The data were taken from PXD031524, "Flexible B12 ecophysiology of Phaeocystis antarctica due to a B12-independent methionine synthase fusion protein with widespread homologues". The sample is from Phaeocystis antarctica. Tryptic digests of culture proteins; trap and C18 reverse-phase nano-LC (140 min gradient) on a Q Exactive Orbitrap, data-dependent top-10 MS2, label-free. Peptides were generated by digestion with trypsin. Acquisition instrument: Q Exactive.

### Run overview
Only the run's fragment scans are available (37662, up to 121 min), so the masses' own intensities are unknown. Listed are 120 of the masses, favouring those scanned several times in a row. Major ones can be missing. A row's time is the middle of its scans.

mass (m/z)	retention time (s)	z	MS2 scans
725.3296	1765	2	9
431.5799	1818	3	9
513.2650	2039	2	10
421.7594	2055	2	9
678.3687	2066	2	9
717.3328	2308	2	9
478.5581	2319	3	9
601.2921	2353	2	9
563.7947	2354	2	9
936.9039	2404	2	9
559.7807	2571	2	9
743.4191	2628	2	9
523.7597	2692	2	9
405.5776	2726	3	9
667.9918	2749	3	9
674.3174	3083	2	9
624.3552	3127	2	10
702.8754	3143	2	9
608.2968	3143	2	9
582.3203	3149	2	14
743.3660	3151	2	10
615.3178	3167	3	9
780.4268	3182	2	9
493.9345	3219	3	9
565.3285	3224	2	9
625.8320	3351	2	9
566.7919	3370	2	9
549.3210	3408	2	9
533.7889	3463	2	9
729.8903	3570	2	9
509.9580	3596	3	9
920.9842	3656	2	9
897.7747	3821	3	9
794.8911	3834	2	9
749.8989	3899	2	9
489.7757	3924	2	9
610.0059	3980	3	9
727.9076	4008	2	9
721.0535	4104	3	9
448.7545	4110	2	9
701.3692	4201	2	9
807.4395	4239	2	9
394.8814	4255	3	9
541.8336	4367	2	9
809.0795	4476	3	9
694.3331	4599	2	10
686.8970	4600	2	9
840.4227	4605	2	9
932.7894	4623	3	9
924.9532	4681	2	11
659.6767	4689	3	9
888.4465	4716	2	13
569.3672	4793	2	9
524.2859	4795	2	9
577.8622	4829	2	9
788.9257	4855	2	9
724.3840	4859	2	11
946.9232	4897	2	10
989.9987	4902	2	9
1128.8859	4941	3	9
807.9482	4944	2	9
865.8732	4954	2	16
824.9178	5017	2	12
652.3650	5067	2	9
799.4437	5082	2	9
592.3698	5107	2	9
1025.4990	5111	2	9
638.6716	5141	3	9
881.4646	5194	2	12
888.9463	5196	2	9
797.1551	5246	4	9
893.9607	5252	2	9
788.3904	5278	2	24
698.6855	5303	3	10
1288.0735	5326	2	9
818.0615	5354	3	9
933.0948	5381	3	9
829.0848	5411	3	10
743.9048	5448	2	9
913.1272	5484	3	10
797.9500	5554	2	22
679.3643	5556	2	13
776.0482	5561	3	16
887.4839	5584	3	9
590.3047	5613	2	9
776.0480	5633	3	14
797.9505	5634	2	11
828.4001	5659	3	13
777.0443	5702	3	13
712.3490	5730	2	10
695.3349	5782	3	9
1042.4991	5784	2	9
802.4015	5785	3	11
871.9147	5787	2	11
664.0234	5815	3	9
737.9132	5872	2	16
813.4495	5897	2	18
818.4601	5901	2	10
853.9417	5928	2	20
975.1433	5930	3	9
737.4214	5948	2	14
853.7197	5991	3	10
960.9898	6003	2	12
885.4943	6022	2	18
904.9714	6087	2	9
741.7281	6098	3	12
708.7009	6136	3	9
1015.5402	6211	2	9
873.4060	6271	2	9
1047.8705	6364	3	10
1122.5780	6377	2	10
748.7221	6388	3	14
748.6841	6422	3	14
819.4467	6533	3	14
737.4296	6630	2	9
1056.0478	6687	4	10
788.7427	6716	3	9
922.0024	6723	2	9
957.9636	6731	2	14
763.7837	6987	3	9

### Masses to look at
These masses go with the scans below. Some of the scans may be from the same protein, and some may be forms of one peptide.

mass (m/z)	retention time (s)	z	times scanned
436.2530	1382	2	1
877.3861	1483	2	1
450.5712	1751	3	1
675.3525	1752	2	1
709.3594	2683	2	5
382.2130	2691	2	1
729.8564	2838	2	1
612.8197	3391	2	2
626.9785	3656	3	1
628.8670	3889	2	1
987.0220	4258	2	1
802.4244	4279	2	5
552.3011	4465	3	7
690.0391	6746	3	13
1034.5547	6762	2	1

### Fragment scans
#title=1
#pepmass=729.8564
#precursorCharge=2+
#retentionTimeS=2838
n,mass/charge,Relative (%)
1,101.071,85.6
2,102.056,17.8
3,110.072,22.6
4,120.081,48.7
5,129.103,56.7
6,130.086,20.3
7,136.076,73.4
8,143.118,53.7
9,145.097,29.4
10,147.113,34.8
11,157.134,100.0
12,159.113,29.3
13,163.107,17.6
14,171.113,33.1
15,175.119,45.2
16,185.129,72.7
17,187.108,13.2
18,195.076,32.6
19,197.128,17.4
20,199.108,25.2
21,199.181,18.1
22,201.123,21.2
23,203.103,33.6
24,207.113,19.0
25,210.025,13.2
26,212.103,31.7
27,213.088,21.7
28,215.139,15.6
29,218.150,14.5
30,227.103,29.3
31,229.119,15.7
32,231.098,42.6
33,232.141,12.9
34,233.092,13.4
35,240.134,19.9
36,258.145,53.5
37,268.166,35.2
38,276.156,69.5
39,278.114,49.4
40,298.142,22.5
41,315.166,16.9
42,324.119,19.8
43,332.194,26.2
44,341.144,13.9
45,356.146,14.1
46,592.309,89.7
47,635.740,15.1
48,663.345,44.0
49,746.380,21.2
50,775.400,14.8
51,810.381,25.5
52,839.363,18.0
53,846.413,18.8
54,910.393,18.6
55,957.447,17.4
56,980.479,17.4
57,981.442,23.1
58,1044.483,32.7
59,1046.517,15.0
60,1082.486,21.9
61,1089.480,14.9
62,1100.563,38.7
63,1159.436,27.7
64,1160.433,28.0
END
ID: ALTESFM[Oxidation]APYNAK [high]
Annotated peaks: a2 = 157.134, y5 = 592.309, Y immonium = 136.076, b2 = 185.129, y1-H2O = 129.103, F immonium = 120.081, y6 = 663.345, b3-H2O = 268.166, y1 = 147.113, y9 = 1044.483, y3 = 332.194, y7 = 810.381, y2-NH3 = 201.123, y7-CH4SO = 746.380, y1-NH3 = 130.086, E immonium = 102.056, y8 = 957.447, y9-CH4SO = 980.479, y3-NH3 = 315.166, y2 = 218.150

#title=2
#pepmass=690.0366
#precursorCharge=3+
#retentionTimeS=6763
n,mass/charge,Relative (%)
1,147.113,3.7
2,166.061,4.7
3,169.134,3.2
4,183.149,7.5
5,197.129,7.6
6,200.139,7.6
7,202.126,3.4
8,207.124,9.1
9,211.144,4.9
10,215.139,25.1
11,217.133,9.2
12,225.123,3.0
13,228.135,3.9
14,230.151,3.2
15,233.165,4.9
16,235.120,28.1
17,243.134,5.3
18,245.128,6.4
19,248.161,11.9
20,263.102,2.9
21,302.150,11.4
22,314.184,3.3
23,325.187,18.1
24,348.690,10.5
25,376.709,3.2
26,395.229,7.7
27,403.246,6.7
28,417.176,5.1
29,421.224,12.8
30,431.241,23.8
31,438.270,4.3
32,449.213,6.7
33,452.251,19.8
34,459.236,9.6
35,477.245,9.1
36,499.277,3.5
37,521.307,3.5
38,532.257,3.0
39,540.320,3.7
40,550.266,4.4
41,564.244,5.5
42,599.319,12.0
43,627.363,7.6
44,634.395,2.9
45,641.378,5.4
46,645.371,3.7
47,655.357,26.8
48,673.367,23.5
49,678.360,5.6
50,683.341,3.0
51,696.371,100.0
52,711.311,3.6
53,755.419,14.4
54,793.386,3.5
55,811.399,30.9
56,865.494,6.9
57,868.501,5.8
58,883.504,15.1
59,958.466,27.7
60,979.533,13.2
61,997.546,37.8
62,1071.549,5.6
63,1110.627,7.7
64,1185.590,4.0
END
ID: GGIPHPVPLELFDPFGFTK [very high]
Annotated peaks: y6 = 696.371, b10 = 997.546, y7 = 811.399, PH internal = 235.120, y8 = 958.466, LE-CO internal = 215.139, PHPV internal = 431.241, y4 = 452.251, b4 = 325.187, b8 = 755.419, b10-H2O = 979.533, y5 = 599.319, y2 = 248.161, PFG internal = 302.150, y6²⁺ = 348.690, PF-CO internal = 217.133, PH-CO internal = 207.124, y3 = 395.229, b11 = 1110.627, PV internal = 197.129, a3 = 200.139, IP-CO internal = 183.149, PF internal = 245.128, b9 = 868.501, y9 = 1071.549, y6-H2O = 678.360, PHPVPL internal = 641.378, LE internal = 243.134, DPFG internal = 417.176, IP internal = 211.144, PFGFT internal = 550.266, b3 = 228.135, y1 = 147.113, y7-H2O = 793.386, b10²⁺ = 499.277, PV-CO internal = 169.134, y2-H2O = 230.151, LE-H2O internal = 225.123, FD internal = 263.102

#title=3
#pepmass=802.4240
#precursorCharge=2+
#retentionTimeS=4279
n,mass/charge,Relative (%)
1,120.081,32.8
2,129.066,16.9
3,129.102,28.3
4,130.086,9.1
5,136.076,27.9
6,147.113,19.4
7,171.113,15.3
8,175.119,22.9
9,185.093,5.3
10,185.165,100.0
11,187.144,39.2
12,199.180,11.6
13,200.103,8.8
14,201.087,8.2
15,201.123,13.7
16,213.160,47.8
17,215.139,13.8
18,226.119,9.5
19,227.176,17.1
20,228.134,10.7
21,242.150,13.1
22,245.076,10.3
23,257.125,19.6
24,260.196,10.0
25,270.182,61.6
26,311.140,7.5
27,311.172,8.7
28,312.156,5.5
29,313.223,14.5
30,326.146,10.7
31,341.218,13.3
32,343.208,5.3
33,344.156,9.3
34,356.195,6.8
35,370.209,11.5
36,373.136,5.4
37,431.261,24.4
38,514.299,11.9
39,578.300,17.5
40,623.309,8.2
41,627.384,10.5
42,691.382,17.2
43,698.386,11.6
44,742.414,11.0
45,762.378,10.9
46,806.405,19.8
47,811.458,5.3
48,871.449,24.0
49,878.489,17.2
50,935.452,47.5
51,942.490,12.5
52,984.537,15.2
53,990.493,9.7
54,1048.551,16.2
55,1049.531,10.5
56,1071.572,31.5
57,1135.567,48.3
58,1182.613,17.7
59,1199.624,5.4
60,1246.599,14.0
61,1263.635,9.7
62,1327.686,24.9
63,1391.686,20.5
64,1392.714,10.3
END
ID: VIGAQSIEDLM[Oxidation]GNLK [very high]
Annotated peaks: a2 = 185.165, b3 = 270.182, y10 = 1135.567, b2 = 213.160, y8 = 935.452, y10-CH4SO = 1071.572, y1-H2O = 129.102, y13-CH4SO = 1327.686, y4 = 431.261, y8-CH4SO = 871.449, y13 = 1391.686, y7 = 806.405, GAQ internal = 257.125, y1 = 147.113, y5 = 578.300, y6 = 691.382, GA internal = 129.066, IG internal = 171.113, y9-CH4SO = 984.537, a4 = 313.223, y11-NH3 = 1246.599, SI internal = 201.123, b4 = 341.218, IGA internal = 242.150, y5-CH4SO = 514.299, IGAQ internal = 370.209, y7-CH4SO = 742.414, NL internal = 228.134, y6-CH4SO = 627.384, ED internal = 245.076, y2 = 260.196, y11 = 1263.635, GAQS internal = 344.156, y1-NH3 = 130.086, AQ internal = 200.103, y11-H2O²⁺ = 623.309, y11-CH4SO = 1199.624

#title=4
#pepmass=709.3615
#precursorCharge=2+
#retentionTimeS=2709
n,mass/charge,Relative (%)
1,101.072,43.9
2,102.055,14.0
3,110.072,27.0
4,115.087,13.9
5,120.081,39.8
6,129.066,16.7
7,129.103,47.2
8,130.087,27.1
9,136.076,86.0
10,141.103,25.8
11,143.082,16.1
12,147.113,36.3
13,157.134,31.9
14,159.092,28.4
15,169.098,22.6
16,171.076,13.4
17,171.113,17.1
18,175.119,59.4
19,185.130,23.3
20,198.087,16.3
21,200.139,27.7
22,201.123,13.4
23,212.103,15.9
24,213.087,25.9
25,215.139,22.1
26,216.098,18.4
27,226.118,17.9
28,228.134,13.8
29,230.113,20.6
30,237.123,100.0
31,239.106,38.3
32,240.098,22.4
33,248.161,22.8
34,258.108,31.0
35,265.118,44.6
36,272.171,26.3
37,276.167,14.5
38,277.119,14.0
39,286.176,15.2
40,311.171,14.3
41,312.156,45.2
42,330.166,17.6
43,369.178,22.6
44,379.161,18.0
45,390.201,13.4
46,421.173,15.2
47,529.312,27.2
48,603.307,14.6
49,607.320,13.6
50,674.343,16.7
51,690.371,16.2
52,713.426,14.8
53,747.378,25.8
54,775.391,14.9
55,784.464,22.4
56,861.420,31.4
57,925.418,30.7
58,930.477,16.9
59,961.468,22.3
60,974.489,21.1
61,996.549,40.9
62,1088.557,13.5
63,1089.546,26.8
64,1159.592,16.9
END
ID: QEYPDAALPVASR via the M+1 peak [very high]
Annotated peaks: Y immonium = 136.076, y1 = 175.119, a1 = 101.072, y10 = 996.549, b2 = 258.108, y5 = 529.312, y8 = 784.464, b2-H2O = 240.098, a2 = 230.113, y11 = 1159.592, b3 = 421.173, y7 = 713.426, E immonium = 102.055

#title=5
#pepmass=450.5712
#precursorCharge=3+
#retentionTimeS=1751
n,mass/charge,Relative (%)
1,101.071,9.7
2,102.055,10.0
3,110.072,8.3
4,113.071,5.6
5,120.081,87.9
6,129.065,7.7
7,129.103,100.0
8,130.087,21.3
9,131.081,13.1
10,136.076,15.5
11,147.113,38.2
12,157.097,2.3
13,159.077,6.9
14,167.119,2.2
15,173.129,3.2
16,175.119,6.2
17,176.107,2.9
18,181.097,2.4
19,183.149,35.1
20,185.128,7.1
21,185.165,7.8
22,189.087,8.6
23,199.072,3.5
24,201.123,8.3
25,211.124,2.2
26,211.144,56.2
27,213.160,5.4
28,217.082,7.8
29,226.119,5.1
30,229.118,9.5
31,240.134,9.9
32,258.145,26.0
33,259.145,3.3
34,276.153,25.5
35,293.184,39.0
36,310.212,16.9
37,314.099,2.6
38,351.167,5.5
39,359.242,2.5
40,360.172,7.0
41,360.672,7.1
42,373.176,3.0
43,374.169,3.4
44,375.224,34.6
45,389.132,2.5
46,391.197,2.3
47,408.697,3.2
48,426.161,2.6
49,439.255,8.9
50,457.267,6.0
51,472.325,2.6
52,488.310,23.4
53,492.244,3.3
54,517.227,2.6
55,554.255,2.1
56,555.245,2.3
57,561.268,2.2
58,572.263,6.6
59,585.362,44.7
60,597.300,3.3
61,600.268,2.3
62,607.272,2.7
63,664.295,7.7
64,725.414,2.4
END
ID: FKDTDGTPLVEK [very high]
Annotated peaks: y1-H2O = 129.103, F immonium = 120.081, PL internal = 211.144, y5 = 585.362, y5²⁺ = 293.184, y1 = 147.113, PL-CO internal = 183.149, y3 = 375.224, y2-H2O = 258.145, y2 = 276.153, y4 = 488.310, y1-NH3 = 130.087, PLV internal = 310.212, GT-CO internal = 131.081, E immonium = 102.055, VE internal = 229.118, PLVE internal = 439.255, DT-CO internal = 189.087, VE-CO internal = 201.123, LV-CO internal = 185.165, DT internal = 217.082, b6 = 664.295, GT internal = 159.077, LV internal = 213.160, DT-H2O internal = 199.072, b3-NH3 = 374.169, b4 = 492.244, b2-NH3 = 259.145, b5 = 607.272, DTDG internal = 389.132, y7-H2O = 725.414, b3 = 391.197

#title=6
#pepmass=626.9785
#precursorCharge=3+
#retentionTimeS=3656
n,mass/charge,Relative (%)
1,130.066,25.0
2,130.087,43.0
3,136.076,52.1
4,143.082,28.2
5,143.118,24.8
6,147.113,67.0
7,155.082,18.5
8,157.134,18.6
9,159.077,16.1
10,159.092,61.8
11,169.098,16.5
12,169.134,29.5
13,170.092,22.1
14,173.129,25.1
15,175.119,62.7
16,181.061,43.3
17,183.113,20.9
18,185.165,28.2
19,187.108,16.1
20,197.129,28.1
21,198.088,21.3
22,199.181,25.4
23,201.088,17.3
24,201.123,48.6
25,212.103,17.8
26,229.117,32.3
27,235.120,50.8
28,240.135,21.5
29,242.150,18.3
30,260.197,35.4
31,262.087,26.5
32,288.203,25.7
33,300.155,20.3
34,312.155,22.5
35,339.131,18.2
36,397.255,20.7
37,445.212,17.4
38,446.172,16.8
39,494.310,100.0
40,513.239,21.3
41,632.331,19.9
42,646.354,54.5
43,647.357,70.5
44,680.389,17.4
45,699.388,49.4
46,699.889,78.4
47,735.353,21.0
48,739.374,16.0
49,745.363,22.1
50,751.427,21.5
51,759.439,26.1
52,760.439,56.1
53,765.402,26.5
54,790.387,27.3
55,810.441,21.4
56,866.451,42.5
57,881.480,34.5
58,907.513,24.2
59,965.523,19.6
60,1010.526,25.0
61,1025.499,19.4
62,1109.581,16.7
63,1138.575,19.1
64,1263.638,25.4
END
ID: NGPSIM[Oxidation]PGGSVDAWPHIK [very high]
Annotated peaks: y4 = 494.310, y1 = 147.113, W immonium = 159.092, y1-NH3 = 130.087, y7 = 866.451, y2 = 260.197, y12 = 1263.638, y6 = 751.427, y3 = 397.255, y12²⁺ = 632.331, y8 = 965.523, b4-NH3 = 339.131, PGG internal = 212.103, y5 = 680.389, PSIM[Oxidation] internal = 445.212, y10 = 1109.581

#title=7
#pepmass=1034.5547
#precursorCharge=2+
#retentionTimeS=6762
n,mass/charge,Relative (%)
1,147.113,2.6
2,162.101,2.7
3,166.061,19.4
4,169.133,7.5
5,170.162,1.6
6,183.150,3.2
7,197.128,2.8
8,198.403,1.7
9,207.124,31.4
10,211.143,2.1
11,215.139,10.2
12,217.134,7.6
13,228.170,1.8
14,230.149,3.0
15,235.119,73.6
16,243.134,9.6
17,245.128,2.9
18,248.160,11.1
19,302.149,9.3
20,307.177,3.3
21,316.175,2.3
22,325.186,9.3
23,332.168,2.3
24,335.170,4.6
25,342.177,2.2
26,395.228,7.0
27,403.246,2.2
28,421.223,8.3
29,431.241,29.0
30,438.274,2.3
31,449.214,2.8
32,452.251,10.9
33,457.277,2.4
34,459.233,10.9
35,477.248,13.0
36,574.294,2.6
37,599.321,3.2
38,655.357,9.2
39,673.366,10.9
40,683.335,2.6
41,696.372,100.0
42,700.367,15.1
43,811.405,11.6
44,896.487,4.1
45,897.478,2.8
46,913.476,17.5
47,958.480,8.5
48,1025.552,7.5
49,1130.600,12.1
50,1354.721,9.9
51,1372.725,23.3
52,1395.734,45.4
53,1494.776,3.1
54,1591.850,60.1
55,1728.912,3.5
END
Same neutral mass as scan 2, in a different charge state and at about the same time. Recurring here: that scan's y1, y2, y3, y4, y5, y6, y7 and y8.
ID: GGIPHPVPLELFDPFGFTK [very high]
Annotated peaks: y6 = 696.372, PHPV internal = 431.241, b13 = 1372.725, y7 = 811.405, y2 = 248.160, y4 = 452.251, b13-H2O = 1354.721, PFG internal = 302.149, b4 = 325.186, y8 = 958.480, p-H2O²⁺ = 1025.552, y3 = 395.228, b4-H2O = 307.177, y5 = 599.321, y2-H2O = 230.149, y1 = 147.113

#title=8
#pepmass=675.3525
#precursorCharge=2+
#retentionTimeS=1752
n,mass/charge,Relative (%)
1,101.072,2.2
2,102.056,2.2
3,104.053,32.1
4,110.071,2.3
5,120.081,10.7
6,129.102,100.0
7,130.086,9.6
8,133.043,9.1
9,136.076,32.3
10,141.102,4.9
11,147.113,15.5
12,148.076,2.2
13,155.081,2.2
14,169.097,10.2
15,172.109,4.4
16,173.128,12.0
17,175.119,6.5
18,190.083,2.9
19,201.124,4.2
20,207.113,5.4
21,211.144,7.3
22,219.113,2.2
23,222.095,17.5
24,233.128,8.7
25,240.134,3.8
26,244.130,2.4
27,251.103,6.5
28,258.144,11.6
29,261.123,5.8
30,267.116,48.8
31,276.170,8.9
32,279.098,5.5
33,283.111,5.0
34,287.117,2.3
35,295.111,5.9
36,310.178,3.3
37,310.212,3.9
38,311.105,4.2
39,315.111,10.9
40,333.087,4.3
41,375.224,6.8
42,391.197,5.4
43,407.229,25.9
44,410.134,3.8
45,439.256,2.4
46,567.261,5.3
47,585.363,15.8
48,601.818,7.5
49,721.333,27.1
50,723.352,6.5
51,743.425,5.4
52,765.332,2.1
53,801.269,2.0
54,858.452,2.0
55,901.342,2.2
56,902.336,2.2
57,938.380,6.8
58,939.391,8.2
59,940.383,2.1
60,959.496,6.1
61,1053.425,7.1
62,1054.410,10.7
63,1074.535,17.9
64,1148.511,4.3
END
Same neutral mass as scan 5, in a different charge state and at about the same time. Shared peaks include that scan's b3, y1, y3 and y5.
ID: FKDTDGTPLVEK [very high]
Annotated peaks: y1-H2O = 129.102, b10 = 1074.535, y5 = 585.363, y1 = 147.113, y2-H2O = 258.144, F immonium = 120.081, y1-NH3 = 130.086, b2 = 276.170, y11²⁺ = 601.818, y3 = 375.224, y9 = 959.496, b3 = 391.197, y7 = 743.425, PLV internal = 310.212, PLVE internal = 439.256, E immonium = 102.056, b7 = 765.332, y8 = 858.452
Probable second peptide in the scan: MYDGC[Carbamidomethyl]PGC[Carbamidomethyl]PYK, 2+, precursor 674.26. Ions: b2 = 295.111, y2 = 310.178, y3 = 407.229, b3 = 410.134, y4 = 567.261, y6 = 721.333, y8 = 938.380

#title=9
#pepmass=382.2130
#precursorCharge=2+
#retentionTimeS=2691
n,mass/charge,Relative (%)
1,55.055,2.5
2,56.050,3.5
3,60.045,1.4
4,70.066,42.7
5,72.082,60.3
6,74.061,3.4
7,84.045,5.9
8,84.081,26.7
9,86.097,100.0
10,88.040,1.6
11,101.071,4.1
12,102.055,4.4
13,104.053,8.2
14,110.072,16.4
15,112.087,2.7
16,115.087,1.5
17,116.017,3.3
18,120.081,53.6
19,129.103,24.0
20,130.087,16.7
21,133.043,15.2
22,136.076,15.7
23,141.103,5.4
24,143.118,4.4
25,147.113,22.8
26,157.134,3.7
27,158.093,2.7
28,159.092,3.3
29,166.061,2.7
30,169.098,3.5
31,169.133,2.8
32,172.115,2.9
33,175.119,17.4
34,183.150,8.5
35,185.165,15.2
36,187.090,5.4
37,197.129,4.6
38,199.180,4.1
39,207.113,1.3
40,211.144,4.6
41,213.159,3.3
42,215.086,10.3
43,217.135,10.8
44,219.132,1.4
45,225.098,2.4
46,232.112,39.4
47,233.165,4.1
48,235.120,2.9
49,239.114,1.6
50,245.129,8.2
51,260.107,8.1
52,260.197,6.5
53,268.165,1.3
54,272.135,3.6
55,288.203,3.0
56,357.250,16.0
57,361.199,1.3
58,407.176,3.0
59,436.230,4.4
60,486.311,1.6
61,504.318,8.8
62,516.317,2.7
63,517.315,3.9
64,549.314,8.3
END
ID: unidentified

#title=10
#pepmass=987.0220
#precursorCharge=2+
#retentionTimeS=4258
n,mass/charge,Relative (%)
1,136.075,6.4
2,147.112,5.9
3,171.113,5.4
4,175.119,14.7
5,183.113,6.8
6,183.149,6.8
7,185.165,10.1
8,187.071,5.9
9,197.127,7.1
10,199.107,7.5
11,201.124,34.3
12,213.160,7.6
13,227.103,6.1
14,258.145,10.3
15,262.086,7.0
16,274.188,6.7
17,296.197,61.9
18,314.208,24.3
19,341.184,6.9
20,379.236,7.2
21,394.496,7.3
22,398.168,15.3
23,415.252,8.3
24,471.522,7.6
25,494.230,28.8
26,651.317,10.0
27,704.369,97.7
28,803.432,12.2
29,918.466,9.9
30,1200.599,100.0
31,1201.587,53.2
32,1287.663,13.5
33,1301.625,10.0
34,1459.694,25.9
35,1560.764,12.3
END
ID: LSLVTGTTPGQDVPLSMEK [very high]
Annotated peaks: y11 = 1200.599, y6 = 704.369, b3-H2O = 296.197, b2 = 201.124, y4 = 494.230, y14 = 1459.694, b3 = 314.208, PGQD internal = 398.168, y15 = 1560.764, y7 = 803.432, y2-H2O = 258.145, LV-CO internal = 185.165, y12²⁺ = 651.317, y12 = 1301.625, y8 = 918.466, LV internal = 213.160, TP internal = 199.107, VP internal = 197.127, b2-H2O = 183.113, y1 = 147.112, TP-CO internal = 171.113

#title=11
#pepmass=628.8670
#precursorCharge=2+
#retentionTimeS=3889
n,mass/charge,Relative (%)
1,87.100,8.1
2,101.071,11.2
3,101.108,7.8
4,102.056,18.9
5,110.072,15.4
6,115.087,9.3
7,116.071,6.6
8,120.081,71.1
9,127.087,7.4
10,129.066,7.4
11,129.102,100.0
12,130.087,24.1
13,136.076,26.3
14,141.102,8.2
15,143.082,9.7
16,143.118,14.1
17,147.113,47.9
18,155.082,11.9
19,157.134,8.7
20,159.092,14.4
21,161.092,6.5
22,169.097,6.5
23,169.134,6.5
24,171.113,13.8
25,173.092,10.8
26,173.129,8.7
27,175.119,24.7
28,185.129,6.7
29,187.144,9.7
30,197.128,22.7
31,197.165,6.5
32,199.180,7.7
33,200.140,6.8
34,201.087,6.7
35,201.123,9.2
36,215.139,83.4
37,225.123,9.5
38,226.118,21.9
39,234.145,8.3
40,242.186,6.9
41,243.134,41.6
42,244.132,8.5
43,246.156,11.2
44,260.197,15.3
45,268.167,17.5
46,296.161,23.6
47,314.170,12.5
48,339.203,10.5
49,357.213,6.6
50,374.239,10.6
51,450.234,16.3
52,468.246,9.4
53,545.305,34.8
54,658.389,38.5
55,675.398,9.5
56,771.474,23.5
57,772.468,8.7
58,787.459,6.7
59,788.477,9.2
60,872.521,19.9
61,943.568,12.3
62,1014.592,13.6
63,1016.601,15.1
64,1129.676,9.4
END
ID: ELAATLLGNGGIK [very high]
Annotated peaks: y1-H2O = 129.102, a2 = 215.139, y1 = 147.113, b2 = 243.134, y7 = 658.389, y6 = 545.305, y1-NH3 = 130.087, b3-H2O = 296.161, y8 = 771.474, y9 = 872.521, a1 = 102.056, y2 = 260.197, LG-CO internal = 143.118, LG internal = 171.113, y11 = 1014.592, b3 = 314.170, AT-H2O internal = 155.082, AT internal = 173.092, y4 = 374.239, AA internal = 143.082, b2-H2O = 225.123, b5-H2O = 468.246, AA-CO internal = 115.087, LA-CO internal = 157.134, K immonium = 101.108, y2-H2O = 242.186, LA internal = 185.129, y4-NH3 = 357.213

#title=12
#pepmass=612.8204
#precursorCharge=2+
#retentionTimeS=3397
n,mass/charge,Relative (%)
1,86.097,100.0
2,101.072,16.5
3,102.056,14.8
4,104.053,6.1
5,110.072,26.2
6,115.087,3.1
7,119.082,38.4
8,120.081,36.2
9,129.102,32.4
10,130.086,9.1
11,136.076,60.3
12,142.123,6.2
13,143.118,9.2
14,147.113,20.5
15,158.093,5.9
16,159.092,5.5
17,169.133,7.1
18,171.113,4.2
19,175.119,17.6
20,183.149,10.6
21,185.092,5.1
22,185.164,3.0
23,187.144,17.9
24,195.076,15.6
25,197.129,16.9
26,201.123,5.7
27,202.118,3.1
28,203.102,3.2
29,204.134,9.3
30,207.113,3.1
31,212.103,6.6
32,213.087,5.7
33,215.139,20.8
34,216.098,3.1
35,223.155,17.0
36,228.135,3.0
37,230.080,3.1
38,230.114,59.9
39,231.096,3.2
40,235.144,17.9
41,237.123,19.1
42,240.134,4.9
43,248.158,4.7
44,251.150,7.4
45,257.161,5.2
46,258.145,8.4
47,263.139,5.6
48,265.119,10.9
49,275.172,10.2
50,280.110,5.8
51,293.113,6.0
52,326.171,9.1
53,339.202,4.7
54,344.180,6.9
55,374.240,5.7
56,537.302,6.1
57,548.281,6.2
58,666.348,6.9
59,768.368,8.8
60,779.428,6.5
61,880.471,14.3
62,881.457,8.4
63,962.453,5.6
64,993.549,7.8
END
ID: LTELGYTNWK [very high]
Annotated peaks: L/I immonium = 86.097, Y immonium = 136.076, y1-H2O = 129.102, b2 = 215.139, y1 = 147.113, a2 = 187.144, b2-H2O = 197.129, E immonium = 102.056, y1-NH3 = 130.086, b3-H2O = 326.171, y6 = 768.368, y7 = 881.457, b3 = 344.180, y4 = 548.281, W immonium = 159.092

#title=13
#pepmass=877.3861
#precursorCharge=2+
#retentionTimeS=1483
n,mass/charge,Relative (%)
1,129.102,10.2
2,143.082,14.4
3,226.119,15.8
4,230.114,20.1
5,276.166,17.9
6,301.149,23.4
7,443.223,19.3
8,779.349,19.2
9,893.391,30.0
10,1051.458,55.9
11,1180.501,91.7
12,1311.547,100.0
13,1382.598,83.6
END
ID: AATQAMESANSTADETR [very high]
Annotated peaks: y12 = 1311.547, y11 = 1180.501, y13 = 1382.598, y10 = 1051.458, y8 = 893.391, ATQ internal = 301.149, TQ internal = 230.114, b5 = 443.223, y7 = 779.349, y2 = 276.166, b3-H2O = 226.119, b2 = 143.082

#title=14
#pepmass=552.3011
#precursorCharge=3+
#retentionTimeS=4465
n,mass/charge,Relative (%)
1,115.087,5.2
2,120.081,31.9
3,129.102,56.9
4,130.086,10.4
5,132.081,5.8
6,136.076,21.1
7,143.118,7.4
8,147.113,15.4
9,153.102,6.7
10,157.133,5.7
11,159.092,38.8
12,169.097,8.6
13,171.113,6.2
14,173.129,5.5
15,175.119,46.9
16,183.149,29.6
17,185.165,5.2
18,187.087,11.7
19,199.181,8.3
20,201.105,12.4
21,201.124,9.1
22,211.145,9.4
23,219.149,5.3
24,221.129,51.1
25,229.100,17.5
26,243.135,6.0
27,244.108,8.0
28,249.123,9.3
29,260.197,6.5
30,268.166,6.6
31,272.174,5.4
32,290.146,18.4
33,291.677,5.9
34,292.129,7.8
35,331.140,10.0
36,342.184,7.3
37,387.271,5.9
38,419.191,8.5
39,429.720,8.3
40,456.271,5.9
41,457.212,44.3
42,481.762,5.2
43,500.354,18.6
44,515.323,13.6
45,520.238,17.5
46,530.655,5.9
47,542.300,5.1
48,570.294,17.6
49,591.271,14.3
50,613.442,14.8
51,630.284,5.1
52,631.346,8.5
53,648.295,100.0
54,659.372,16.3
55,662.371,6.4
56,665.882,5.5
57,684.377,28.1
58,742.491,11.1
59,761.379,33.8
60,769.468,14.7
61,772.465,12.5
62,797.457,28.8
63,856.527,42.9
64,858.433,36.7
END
ID: KVPMIDLPLGATEDR [very high]
Annotated peaks: y6 = 648.295, y1 = 175.119, PMID internal = 457.212, y8 = 858.433, y7 = 761.379, b7 = 797.457, b6 = 684.377, y2 = 290.146, PMIDL internal = 570.294, y4 = 520.238, a7 = 769.468, y5 = 591.271, b2-NH3 = 211.145, y3 = 419.191, y8²⁺ = 429.720, PMI internal = 342.184, PLG internal = 268.166, b4 = 456.271, y6-H2O = 630.284

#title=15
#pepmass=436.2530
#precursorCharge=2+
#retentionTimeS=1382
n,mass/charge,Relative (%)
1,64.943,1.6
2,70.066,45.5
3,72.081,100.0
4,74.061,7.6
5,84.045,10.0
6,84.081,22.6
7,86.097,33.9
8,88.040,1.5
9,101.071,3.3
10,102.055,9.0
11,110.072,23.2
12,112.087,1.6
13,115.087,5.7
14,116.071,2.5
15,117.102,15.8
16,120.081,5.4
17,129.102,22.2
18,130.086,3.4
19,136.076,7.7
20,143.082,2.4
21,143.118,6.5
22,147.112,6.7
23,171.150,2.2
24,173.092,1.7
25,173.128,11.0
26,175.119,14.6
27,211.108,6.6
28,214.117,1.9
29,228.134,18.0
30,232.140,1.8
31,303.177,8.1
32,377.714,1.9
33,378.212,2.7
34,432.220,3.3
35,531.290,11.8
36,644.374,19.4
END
ID: VQIVEQR [very high]
Annotated peaks: V immonium = 72.081, L/I immonium = 86.097, y5 = 644.374, b2 = 228.134, y1 = 175.119, y4 = 531.290, E-H2O immonium = 84.045, E immonium = 102.055, y2 = 303.177, b2-NH3 = 211.108, Q immonium = 101.071, y3 = 432.220, y6-H2O²⁺ = 377.714, R-NH3 immonium = 112.087

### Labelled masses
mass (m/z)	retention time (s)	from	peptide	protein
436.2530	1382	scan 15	VQIVEQR	chlI
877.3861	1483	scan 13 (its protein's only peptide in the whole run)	AATQAMESANSTADETR	Kinesin-like protein KIF6/9 C-terminal domain-containing protein (A0A7S0F3Q7) (rests on one peptide)
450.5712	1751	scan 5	FKDTDGTPLVEK	6-phosphogluconate dehydrogenase, decarboxylating (A0A7S0EHA0)
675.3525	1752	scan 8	FKDTDGTPLVEK	6-phosphogluconate dehydrogenase, decarboxylating (A0A7S0EHA0)
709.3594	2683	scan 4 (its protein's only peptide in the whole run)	QEYPDAALPVASR via the M+1 peak	SGF29 C-terminal domain-containing protein (A0A7S0EU81) (rests on one peptide)
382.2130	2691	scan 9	unknown	-
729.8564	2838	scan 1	ALTESFM[Oxidation]APYNAK	NAD(P)-binding domain-containing protein (A0A7S0E5F8)
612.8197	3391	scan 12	LTELGYTNWK	NAD(P)-binding domain-containing protein (A0A7S0E5F8)
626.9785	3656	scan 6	NGPSIM[Oxidation]PGGSVDAWPHIK	6-phosphogluconate dehydrogenase, decarboxylating (A0A7S0EHA0)
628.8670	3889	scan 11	ELAATLLGNGGIK	6-phosphogluconate dehydrogenase, decarboxylating (A0A7S0EHA0)
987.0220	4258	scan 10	LSLVTGTTPGQDVPLSMEK	valine--tRNA ligase (A0A7S0HG63)
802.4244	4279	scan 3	VIGAQSIEDLM[Oxidation]GNLK	6-phosphogluconate dehydrogenase, decarboxylating (A0A7S0EHA0)
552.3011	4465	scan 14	KVPMIDLPLGATEDR	chlI
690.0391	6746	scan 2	GGIPHPVPLELFDPFGFTK	Chlorophyll a-b binding protein, chloroplastic (A0A7S0E0K2)
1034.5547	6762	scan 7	GGIPHPVPLELFDPFGFTK	Chlorophyll a-b binding protein, chloroplastic (A0A7S0E0K2)

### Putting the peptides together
- Scans 1 and 12: 2 peptides of NAD(P)-binding domain-containing protein (PANT1444_LOCUS4143, A0A7S0E5F8). These scans cover residues 486-495 and 614-626 of its 1229 residues.
- Scans 3, 5, 6, 8 and 11: 4 peptides of 6-phosphogluconate dehydrogenase, decarboxylating (PANT1444_LOCUS8760, A0A7S0EHA0). These scans cover residues 72-86, 157-174, 262-273 and 318-330 of its 506 residues.
- Scans 14 and 15: 2 peptides of Mg-protoporphyrin IX chelatase (chlI, G9FIB3). These scans cover residues 106-120 and 228-234 of its 353 residues.